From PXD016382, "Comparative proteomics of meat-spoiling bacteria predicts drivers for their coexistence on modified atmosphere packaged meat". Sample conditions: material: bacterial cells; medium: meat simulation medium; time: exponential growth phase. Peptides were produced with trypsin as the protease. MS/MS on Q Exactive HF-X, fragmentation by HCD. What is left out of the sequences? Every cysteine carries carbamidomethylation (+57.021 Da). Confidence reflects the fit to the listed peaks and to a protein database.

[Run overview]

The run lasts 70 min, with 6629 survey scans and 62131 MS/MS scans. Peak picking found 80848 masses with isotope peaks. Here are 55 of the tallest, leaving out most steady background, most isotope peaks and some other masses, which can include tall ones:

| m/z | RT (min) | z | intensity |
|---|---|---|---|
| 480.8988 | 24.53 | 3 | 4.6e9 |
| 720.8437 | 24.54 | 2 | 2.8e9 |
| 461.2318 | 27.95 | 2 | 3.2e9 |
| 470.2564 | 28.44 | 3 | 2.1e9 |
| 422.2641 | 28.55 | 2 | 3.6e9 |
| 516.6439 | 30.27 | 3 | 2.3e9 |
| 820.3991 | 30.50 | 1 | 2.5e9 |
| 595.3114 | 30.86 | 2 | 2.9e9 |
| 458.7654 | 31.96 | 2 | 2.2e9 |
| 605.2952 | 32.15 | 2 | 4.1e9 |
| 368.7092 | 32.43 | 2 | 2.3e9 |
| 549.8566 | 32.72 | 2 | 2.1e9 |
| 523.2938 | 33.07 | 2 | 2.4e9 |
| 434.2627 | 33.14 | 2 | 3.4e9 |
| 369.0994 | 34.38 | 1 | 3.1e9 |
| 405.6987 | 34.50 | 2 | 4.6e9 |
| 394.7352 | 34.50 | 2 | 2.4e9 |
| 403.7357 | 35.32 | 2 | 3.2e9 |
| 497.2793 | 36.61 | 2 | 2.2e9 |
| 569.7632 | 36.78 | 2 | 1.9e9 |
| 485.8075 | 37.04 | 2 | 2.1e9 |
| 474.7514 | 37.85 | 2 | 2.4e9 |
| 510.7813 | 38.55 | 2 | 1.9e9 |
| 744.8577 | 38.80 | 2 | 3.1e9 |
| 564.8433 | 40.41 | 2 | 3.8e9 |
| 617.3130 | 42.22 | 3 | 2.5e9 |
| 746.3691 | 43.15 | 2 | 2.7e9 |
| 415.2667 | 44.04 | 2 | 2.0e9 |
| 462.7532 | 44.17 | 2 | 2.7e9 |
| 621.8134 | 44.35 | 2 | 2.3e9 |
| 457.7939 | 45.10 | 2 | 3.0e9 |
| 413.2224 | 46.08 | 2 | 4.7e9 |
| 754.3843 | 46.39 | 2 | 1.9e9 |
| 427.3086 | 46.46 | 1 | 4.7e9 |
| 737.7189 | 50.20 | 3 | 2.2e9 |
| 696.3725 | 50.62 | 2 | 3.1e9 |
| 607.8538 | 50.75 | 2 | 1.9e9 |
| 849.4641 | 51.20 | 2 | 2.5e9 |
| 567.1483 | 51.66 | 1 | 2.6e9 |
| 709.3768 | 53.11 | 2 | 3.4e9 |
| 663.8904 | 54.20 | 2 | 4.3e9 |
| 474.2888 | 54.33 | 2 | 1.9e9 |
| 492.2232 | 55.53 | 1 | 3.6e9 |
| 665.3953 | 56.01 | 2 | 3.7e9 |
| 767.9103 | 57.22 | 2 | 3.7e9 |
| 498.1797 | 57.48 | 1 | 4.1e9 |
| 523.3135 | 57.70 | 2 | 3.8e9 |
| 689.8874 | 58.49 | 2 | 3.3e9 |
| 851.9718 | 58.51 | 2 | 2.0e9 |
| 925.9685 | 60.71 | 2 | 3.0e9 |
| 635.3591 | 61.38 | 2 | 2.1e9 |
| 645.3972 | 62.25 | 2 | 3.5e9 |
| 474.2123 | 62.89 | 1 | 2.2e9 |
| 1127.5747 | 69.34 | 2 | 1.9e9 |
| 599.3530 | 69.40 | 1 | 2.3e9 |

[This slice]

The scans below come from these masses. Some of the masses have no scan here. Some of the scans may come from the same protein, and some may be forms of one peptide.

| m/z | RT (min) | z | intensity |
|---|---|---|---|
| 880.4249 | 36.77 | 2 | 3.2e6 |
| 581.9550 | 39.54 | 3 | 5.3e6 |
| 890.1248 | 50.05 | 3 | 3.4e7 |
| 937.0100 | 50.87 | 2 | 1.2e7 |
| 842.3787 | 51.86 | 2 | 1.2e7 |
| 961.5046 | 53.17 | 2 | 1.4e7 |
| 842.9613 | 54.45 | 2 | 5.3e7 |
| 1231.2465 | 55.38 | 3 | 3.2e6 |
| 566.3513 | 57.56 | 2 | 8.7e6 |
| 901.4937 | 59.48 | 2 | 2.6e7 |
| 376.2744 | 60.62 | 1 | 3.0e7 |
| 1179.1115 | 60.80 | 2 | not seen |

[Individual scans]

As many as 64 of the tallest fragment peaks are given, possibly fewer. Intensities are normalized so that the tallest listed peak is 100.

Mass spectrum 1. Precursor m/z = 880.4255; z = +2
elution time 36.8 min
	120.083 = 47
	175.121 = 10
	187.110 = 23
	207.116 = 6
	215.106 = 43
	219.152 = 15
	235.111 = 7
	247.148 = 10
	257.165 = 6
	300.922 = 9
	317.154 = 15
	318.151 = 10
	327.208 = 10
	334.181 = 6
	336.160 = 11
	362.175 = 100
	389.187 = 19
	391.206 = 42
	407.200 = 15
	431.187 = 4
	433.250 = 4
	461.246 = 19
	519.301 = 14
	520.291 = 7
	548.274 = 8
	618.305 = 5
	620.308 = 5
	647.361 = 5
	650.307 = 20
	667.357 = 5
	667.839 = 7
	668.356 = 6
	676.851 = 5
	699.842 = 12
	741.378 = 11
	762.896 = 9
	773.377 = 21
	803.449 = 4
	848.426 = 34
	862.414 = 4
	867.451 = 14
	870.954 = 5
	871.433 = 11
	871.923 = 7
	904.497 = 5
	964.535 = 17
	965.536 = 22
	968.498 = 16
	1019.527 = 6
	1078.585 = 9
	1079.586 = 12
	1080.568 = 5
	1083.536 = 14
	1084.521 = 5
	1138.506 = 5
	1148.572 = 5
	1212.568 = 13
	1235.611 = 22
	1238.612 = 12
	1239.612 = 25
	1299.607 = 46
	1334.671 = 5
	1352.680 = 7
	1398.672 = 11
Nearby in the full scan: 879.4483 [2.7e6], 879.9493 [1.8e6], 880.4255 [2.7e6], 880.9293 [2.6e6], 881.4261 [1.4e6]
What each peak is:
  120.08 immonium F
  187.11 a2
  215.11 b2
  219.15 internal VF-CO
  247.15 internal VF
  257.17 internal QK
  327.21 y3-CH4SO
  334.18 a3
  362.18 b3
  391.21 y3
  433.25 a4
  461.25 b4
  519.30 y4
  548.27 b5
  618.31 y11-CH4SO(2+)
  647.36 y5
  650.31 y11(2+)
  667.84 y12-CH4SO(2+)
  699.84 y12(2+)
  741.38 y13-CH4SO(2+)
  773.38 y13(2+)
  803.45 y7-CH4SO
  848.43 precursor-CH4SO(2+)
  867.45 y7
  904.50 y8-CH4SO
  968.50 y8
  1019.53 y9-CH4SO
  1083.54 y9
  1148.57 y10-CH4SO
  1212.57 y10
  1235.61 y11-CH4SO
  1299.61 y11
  1334.67 y12-CH4SO
  1398.67 y12
Assignment: DVFVSEDTGYQKPM[Oxidation]K (prob. 99%)
Probably mixed in: AYTAICNPTVNSYKR, 2+, precursor 879.45. Ions: y1 175.12, b2 235.11, b3 336.16, b4 407.20, y5 667.36, y8 964.54, y9 1078.59, y10 1238.61

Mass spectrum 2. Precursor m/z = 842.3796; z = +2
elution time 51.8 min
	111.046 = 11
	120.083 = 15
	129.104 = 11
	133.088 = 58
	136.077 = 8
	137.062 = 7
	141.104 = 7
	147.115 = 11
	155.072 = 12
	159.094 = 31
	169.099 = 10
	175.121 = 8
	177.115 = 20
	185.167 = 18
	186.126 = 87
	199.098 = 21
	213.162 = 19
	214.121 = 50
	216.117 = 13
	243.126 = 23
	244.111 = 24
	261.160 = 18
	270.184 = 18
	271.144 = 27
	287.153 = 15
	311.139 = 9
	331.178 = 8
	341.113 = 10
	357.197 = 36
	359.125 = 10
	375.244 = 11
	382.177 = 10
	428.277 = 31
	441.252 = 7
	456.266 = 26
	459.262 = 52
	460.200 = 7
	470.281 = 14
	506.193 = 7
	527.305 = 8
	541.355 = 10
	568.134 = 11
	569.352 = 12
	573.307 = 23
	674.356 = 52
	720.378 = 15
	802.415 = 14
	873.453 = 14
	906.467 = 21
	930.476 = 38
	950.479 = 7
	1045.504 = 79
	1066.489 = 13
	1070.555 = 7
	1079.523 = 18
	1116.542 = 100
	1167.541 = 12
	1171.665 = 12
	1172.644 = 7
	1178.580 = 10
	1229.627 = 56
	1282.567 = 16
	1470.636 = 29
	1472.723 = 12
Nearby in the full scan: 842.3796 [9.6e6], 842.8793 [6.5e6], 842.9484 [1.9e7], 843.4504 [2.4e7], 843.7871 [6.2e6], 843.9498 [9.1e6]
What each peak is:
  120.08 immonium F
  129.10 y1-H2O
  147.12 y1
  159.09 immonium W
  186.13 a2
  214.12 b2
  261.16 y2
  271.14 b3
  441.25 y4-H2O
  459.26 y4
  573.31 y5
  720.38 y6
  906.47 y7
  1066.49 y8
  1167.54 y9
  1282.57 y10
  1470.64 y12
Assignment: NVGMDTCWFNPTNK (prob. 99%)
Probably mixed in: EDNFVEEVM[Oxidation]SQVNK, 2+, precursor 842.39. Ions: b3 359.13, b4 506.19, y8 950.48, y9 1079.52

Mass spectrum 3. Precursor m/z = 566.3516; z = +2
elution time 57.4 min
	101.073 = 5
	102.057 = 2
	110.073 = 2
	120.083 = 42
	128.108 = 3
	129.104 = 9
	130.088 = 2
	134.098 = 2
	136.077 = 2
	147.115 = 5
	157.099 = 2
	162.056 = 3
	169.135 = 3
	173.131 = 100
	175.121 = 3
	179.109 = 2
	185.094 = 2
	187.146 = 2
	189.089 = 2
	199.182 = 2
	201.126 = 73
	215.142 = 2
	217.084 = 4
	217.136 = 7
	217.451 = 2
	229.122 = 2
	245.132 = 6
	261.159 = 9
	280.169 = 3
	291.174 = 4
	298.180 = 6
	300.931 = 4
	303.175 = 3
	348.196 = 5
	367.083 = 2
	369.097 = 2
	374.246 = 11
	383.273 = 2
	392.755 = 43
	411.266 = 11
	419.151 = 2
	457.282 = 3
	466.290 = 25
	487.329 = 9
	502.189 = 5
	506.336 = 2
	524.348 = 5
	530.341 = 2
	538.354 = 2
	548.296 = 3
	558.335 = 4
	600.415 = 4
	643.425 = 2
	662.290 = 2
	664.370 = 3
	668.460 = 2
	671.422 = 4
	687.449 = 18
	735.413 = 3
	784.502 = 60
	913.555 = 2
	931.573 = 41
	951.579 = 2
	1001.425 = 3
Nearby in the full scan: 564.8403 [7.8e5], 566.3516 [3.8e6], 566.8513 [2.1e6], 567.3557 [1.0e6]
What each peak is:
  120.08 immonium F
  129.10 y1-H2O
  130.09 y1-NH3
  147.12 y1
  157.10 internal PS-CO
  173.13 a2
  185.09 internal PS
  201.13 b2
  217.14 internal FP-CO
  245.13 internal FP
  261.16 y3
  280.17 internal PSL-H2O
  298.18 internal PSL
  348.20 b3
  374.25 y4
  392.76 y8(2+)
  411.27 internal PSLL
  457.28 y9-H2O(2+)
  466.29 y9(2+)
  487.33 y5
  524.35 internal PSLLI
  600.42 y6
  687.45 y7
  784.50 y8
  913.56 y9-H2O
  931.57 y9
Assignment: TVFPSLLIGGK (prob. 99%)

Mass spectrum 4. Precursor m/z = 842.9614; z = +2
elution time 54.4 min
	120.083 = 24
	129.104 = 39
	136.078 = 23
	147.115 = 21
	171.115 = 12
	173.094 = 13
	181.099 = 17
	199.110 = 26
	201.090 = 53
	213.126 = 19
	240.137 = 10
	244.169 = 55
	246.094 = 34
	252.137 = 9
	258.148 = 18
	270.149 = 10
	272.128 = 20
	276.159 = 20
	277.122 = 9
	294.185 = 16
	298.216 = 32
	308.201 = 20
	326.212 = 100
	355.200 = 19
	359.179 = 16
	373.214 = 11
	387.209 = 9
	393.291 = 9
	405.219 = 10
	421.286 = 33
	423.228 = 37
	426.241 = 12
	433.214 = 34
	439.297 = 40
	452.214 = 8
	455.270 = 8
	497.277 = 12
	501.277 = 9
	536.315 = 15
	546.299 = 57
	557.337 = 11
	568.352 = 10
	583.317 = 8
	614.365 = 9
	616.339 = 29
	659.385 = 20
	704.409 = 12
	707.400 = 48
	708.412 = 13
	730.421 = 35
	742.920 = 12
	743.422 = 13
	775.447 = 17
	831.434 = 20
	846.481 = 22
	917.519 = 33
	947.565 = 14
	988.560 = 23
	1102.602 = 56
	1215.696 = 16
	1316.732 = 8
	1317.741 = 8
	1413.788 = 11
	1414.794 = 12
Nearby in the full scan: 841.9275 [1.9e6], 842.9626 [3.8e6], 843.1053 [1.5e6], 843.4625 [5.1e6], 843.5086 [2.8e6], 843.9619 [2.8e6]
What each peak is:
  120.08 immonium F
  129.10 y1-H2O
  147.12 y1
  173.09 a2
  201.09 b2
  244.17 y2
  252.14 internal APT-H2O
  270.15 internal APT
  272.13 b3
  355.20 y3-H2O
  373.21 y3
  426.24 internal PTIN
  452.21 b5-H2O
  497.28 internal PTINA
  557.34 y5
  583.32 b6
  704.41 y6
  707.40 y14(2+)
  742.92 y15(2+)
  743.42 y15(2+) iso1
  775.45 y7
  846.48 y8
  917.52 y9
  988.56 y10
  1102.60 y11
  1215.70 y12
  1316.73 y13
  1317.74 y13 iso1
  1413.79 y14
  1414.79 y14 iso1
Assignment: AEAPTINAAAAFAIEPK (prob. 99%)

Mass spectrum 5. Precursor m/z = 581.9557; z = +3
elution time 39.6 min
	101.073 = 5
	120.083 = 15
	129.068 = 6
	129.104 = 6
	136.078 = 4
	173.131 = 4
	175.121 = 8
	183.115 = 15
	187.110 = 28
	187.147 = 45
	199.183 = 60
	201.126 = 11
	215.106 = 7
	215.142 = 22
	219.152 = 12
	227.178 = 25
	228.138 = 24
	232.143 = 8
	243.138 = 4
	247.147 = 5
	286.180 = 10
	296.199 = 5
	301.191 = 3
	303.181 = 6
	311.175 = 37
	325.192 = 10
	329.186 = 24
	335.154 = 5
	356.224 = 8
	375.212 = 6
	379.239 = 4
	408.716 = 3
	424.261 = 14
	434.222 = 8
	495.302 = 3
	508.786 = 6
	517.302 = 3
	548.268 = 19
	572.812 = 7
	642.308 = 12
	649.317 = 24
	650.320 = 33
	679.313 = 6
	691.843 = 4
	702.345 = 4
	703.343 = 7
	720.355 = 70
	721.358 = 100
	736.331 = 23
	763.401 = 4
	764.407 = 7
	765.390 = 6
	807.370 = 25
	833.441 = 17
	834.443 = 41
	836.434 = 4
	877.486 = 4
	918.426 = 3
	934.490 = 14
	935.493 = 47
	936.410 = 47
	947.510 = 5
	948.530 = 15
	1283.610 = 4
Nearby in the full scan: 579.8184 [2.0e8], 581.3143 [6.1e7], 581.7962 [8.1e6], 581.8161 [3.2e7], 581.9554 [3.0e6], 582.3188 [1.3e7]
Against scan 1, the neutral mass is about 15.99 Da lighter. Recurring here: scan 1's b2. Moved by the same mass, divided by the ion's charge: that scan's y3 to 375.21, y11 to 1283.61, y11(2+) to 642.31, y12(2+) to 691.84.
What each peak is:
  101.07 immonium Q
  120.08 immonium F
  129.10 y1-H2O
  136.08 immonium Y
  187.11 a2
  215.11 b2
  375.21 y3
  642.31 y11(2+)
  691.84 y12(2+)
  934.49 y8-H2O
  1283.61 y11
Assignment: DVFVSEDTGYQKPMK (prob. 90%)
Probably mixed in: GAVTIATNMAGR, 2+, precursor 581.31. Ions: b2 129.07, y1 175.12, b3 228.14, y2 232.14, y3 303.18, b4 329.19, y4 434.22, y5 548.27, y6 649.32, y7 720.36, y8 833.44

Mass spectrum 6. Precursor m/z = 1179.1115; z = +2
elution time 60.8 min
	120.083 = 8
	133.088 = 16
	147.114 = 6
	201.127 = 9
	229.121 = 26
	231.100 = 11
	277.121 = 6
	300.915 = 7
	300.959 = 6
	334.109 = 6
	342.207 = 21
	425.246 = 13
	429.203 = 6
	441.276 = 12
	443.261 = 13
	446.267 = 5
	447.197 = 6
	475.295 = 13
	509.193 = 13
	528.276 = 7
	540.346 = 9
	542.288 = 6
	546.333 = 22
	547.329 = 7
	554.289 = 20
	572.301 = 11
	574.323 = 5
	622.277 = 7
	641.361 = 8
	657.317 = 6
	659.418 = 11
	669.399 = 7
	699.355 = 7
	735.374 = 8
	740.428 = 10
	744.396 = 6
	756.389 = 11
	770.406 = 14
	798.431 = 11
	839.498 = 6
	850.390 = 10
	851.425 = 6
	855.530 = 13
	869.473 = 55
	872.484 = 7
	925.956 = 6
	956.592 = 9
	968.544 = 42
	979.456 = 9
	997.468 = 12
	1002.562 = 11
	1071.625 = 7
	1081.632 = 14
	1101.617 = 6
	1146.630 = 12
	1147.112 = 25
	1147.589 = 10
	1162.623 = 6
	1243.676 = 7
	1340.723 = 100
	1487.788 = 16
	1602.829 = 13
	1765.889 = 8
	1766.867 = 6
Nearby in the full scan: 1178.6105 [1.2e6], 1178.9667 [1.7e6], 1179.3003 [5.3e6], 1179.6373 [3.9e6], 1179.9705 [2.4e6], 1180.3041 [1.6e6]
What each peak is: -
Assignment: unassigned

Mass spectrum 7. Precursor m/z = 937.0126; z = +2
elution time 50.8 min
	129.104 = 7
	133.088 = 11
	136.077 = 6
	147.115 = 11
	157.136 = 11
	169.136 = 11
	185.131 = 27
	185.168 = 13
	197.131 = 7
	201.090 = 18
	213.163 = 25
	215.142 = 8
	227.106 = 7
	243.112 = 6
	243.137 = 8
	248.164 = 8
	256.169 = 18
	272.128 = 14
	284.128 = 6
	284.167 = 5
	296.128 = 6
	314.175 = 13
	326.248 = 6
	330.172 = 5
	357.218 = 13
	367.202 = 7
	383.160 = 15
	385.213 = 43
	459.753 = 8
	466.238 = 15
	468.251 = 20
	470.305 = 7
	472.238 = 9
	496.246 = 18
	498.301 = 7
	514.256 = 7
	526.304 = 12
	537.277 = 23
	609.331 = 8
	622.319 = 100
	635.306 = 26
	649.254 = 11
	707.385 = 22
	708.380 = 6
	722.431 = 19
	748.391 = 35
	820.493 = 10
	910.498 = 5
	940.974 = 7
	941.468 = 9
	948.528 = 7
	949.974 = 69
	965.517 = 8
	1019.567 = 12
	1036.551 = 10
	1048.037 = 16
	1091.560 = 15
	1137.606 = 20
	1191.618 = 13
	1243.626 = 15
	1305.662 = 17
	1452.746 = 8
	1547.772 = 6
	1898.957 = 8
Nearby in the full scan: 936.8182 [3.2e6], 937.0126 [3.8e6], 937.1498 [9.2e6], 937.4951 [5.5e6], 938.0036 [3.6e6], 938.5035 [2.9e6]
What each peak is:
  129.10 y1-H2O
  147.12 y1
  185.17 a2
  213.16 b2
  248.16 y2
  326.25 b3
  466.24 y4
  537.28 y5
  707.39 y7
  948.53 y9
  1019.57 y10
  1191.62 y12
  1305.66 y13
  1547.77 y15
Assignment: VLLNQNGDAQLGIASMTK (prob. 99%)
Probably mixed in: LAAEIESPVPEGYSDITANEPVHEIK, 3+, precursor 936.82. Ions: b2 185.13, b3 256.17, b4 385.21, b5 498.30, y4 526.30, y6 722.43, b9 910.50, y8 965.52, y9 1036.55, y10 1137.61, y13 1452.75

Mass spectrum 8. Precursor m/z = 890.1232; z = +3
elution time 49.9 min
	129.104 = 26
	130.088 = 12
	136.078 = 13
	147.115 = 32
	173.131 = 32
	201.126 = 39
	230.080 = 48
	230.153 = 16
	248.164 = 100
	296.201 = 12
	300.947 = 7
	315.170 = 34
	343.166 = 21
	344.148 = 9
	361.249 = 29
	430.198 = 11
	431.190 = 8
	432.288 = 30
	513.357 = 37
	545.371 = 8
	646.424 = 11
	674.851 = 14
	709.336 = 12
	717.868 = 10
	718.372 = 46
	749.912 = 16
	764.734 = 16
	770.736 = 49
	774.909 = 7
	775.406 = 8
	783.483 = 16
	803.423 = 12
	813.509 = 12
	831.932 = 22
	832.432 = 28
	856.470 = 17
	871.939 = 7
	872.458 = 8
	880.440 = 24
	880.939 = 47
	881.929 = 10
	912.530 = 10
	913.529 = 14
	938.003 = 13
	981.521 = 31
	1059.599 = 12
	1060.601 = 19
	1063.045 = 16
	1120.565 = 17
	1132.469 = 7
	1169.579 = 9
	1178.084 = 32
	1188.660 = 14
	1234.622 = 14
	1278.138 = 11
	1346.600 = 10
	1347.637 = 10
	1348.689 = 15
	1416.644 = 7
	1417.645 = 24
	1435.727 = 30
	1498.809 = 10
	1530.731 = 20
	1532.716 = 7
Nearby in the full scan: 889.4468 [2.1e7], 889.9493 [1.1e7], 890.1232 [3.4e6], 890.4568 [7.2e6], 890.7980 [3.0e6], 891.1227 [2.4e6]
What each peak is:
  129.10 y1-H2O
  130.09 y1-NH3
  136.08 immonium Y
  147.12 y1
  173.13 a2
  201.13 b2
  296.20 b3-H2O
  315.17 internal VSQ
  344.15 internal IDD
  513.36 y4
  749.91 y13(2+)
  813.51 y7
  856.47 y15(2+)
  938.00 y16(2+)
  981.52 y17(2+)
  1063.05 y18(2+)
  1120.57 y19(2+)
  1178.08 y20(2+)
  1234.62 y21(2+)
  1278.14 y22(2+)
  1498.81 y13
Assignment: LSIDDYSYNVSQNNELSNVPLRK (prob. 99%)
Probably mixed in: DGGLSCQFEHTLAITK, 2+, precursor 888.95. Ions: b3 230.08, y2 248.16, b4 343.17, y3 361.25, b5 430.20, y4 432.29, y5 545.37, y6 646.42, y7 783.48, y8 912.53, y9 1059.60, b13 1416.64

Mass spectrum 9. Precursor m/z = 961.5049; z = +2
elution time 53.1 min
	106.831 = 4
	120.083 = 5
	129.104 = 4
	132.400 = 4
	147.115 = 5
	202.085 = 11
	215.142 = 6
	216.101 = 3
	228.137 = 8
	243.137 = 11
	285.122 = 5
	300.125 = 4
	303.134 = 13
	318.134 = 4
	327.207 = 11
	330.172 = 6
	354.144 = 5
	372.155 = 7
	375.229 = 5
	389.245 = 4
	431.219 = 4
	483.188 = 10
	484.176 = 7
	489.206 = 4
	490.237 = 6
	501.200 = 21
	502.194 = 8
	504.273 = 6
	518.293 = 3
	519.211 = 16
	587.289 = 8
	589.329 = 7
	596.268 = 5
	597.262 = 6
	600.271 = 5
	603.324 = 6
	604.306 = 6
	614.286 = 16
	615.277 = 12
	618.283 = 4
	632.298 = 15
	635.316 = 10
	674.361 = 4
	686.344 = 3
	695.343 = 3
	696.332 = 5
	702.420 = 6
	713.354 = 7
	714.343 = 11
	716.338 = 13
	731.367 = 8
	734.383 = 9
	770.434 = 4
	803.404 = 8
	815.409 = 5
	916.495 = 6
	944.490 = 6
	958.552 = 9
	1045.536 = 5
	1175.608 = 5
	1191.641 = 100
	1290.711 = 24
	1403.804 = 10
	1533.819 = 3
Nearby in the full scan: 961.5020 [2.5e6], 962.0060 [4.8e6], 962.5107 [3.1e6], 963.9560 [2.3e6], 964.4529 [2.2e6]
What each peak is:
  129.10 y1-H2O
  147.12 y1
  202.09 b2
  215.14 internal EI-CO
  216.10 internal NT
  243.14 internal EI
  285.12 b3-H2O
  300.13 internal TSE-H2O
  303.13 b3
  318.13 internal TSE
  330.17 internal SEI
  372.16 b4-H2O
  389.25 y3
  431.22 internal TSEI
  490.24 internal PTYQ
  501.20 b5-H2O
  518.29 y4
  519.21 b5
  589.33 y5
  603.32 internal PTYQI
  604.31 a6
  614.29 b6-H2O
  632.30 b6
  674.36 internal PTYQIA
  713.35 b7-H2O
  714.34 b7-NH3
  731.37 b7
  1191.64 y10
  1290.71 y11
  1403.80 y12
Assignment: SNTSEIVPTYQIAELEK (prob. 99%)

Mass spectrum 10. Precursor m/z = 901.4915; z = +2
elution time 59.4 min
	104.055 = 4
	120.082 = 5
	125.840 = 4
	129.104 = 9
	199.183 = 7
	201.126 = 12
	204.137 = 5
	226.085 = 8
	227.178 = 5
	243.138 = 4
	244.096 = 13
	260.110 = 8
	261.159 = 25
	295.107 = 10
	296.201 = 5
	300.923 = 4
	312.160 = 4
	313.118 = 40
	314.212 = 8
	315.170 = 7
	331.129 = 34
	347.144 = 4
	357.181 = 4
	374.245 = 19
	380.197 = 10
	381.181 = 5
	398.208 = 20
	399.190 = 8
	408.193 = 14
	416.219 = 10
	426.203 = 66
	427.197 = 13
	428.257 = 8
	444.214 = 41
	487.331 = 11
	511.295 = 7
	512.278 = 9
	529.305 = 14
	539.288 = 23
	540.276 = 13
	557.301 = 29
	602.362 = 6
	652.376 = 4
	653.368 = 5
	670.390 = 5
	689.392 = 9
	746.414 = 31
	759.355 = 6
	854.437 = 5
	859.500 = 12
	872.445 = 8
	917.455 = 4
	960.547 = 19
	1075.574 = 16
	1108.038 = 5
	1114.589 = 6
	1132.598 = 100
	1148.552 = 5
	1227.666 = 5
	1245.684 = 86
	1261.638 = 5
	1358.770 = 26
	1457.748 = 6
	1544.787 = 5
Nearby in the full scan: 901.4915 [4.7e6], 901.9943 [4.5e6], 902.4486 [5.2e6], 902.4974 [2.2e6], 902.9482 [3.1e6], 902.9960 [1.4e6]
What each peak is:
  129.10 y1-H2O
  199.18 internal LI-CO
  201.13 internal SL
  204.14 y2
  226.09 b2-H2O
  227.18 internal LI
  244.10 b2
  261.16 y3
  296.20 internal SLI-H2O
  313.12 b3-H2O
  314.21 internal SLI
  315.17 internal NSL
  331.13 b3
  374.25 y4
  416.22 a4
  426.20 b4-H2O
  428.26 internal NSLI
  444.21 b4
  487.33 y5
  529.31 a5
  539.29 b5-H2O
  540.28 b5-NH3
  557.30 b5
  602.36 y6
  652.38 b6-H2O
  670.39 b6
  689.39 y7
  746.41 y8
  859.50 y9
  960.55 y10
  1075.57 y11
  1114.59 y12-H2O
  1132.60 y12
  1227.67 y13-H2O
  1245.68 y13
  1358.77 y14
Assignment: ENSLIIGDTLGSDILGGK (prob. 99%)
Probably mixed in: MQSPVLDELETEIGDK, 2+, precursor 902.45. Ions: b2 260.11, b3 347.14, y10 1148.55, y11 1261.64, y13 1457.75, y14 1544.79

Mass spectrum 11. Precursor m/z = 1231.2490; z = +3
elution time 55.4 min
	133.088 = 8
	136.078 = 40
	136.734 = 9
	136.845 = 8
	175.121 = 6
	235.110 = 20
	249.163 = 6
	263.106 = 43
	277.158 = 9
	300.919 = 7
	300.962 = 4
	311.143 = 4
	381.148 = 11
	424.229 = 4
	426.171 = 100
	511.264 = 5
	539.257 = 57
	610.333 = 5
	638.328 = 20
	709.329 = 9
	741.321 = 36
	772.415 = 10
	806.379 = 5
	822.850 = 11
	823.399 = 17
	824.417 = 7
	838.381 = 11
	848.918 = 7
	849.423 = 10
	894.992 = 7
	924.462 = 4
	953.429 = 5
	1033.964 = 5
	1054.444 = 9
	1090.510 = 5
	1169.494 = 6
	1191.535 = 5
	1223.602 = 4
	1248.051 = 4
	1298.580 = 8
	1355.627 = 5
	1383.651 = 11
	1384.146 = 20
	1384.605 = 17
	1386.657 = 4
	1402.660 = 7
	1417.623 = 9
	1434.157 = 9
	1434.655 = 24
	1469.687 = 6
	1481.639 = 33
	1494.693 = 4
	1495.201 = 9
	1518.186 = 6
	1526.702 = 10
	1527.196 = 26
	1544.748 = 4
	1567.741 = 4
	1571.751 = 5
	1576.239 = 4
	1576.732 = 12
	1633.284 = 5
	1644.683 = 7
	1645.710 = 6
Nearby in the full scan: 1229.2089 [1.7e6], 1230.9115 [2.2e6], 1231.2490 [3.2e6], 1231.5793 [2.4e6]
What each peak is:
  136.08 immonium Y
  175.12 y1
  235.11 a2
  249.16 internal YL-CO
  263.11 b2
  277.16 internal YL
  311.14 internal FY
  424.23 internal FYL
  426.17 b3
  511.26 a4
  539.26 b4
  610.33 a5
  638.33 b5
  709.33 y6
  741.32 y14(2+)
  806.38 b7-NH3
  822.85 y15(2+)
  823.40 b7
  838.38 y7
  924.46 b8
  1054.44 y9
  1169.49 y10
  1248.05 y23(2+)
  1298.58 y24(2+)
  1383.65 y26(2+)
  1384.15 y26(2+) iso1
  1384.61 y13
  1434.16 y27(2+)
  1434.66 y27(2+) iso1
  1469.69 y28(2+)
  1481.64 y14
  1494.69 b14-NH3
  1518.19 y29-NH3(2+)
  1526.70 y29(2+)
  1527.20 y29(2+) iso1
  1567.74 y30-NH3(2+)
  1576.24 y30(2+)
  1576.73 y30(2+) iso1
  1644.68 y15
Assignment: DFYLVNATGLTNSDLHGNIYPGSADTDENTM[Oxidation]TAR with an M+2 precursor (prob. 70%) / DFYLVNATGLTNSDLHGN[Deamidated]IYPGSADTDENTM[Oxidation]TAR with an M+1 precursor (prob. 15%)
Either deamidation, or the instrument picked a heavier isotope.

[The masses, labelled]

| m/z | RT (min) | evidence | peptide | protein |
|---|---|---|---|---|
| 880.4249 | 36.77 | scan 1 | DVFVSEDTGYQKPM[Oxidation]K | YjjG family noncanonical pyrimidine nucleotidase (A0AAW9JPT9) |
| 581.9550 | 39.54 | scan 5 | DVFVSEDTGYQKPMK | YjjG family noncanonical pyrimidine nucleotidase (A0AAW9JPT9) |
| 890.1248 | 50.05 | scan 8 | LSIDDYSYNVSQNNELSNVPLRK | serine-type D-Ala-D-Ala carboxypeptidase (A0AAW9K5Y1) |
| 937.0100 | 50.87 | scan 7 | VLLNQNGDAQLGIASMTK | serine-type D-Ala-D-Ala carboxypeptidase (A0AAW9K5Y1) |
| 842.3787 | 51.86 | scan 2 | NVGMDTCWFNPTNK | YjjG family noncanonical pyrimidine nucleotidase (A0AAW9JPT9) |
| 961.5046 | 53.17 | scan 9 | SNTSEIVPTYQIAELEK | YjjG family noncanonical pyrimidine nucleotidase (A0AAW9JPT9) |
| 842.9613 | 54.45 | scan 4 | AEAPTINAAAAFAIEPK | serine-type D-Ala-D-Ala carboxypeptidase (A0AAW9K5Y1) |
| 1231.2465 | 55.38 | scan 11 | DFYLVNATGLTNSDLHGNIYPGSADTDENTM[Oxidation]TAR with an M+2 precursor (uncertain) | serine-type D-Ala-D-Ala carboxypeptidase (A0AAW9K5Y1) |
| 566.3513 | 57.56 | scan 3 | TVFPSLLIGGK | serine-type D-Ala-D-Ala carboxypeptidase (A0AAW9K5Y1) |
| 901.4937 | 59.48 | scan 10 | ENSLIIGDTLGSDILGGK | YjjG family noncanonical pyrimidine nucleotidase (A0AAW9JPT9) |
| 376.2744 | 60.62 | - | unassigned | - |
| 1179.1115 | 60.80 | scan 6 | unassigned | - |

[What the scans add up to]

- Scans 1, 2, 5, 9 and 10: 4 peptides of YjjG family noncanonical pyrimidine nucleotidase (RAK27_01575, A0AAW9JPT9). These scans cover residues 144-158 and 174-222 of its 228 residues.
- Scans 3, 4, 7, 8 and 11: 5 peptides of serine-type D-Ala-D-Ala carboxypeptidase (RAK27_15080, A0AAW9K5Y1). These scans cover residues 19-29, 34-50, 54-71, 93-115 and 166-199 of its 439 residues.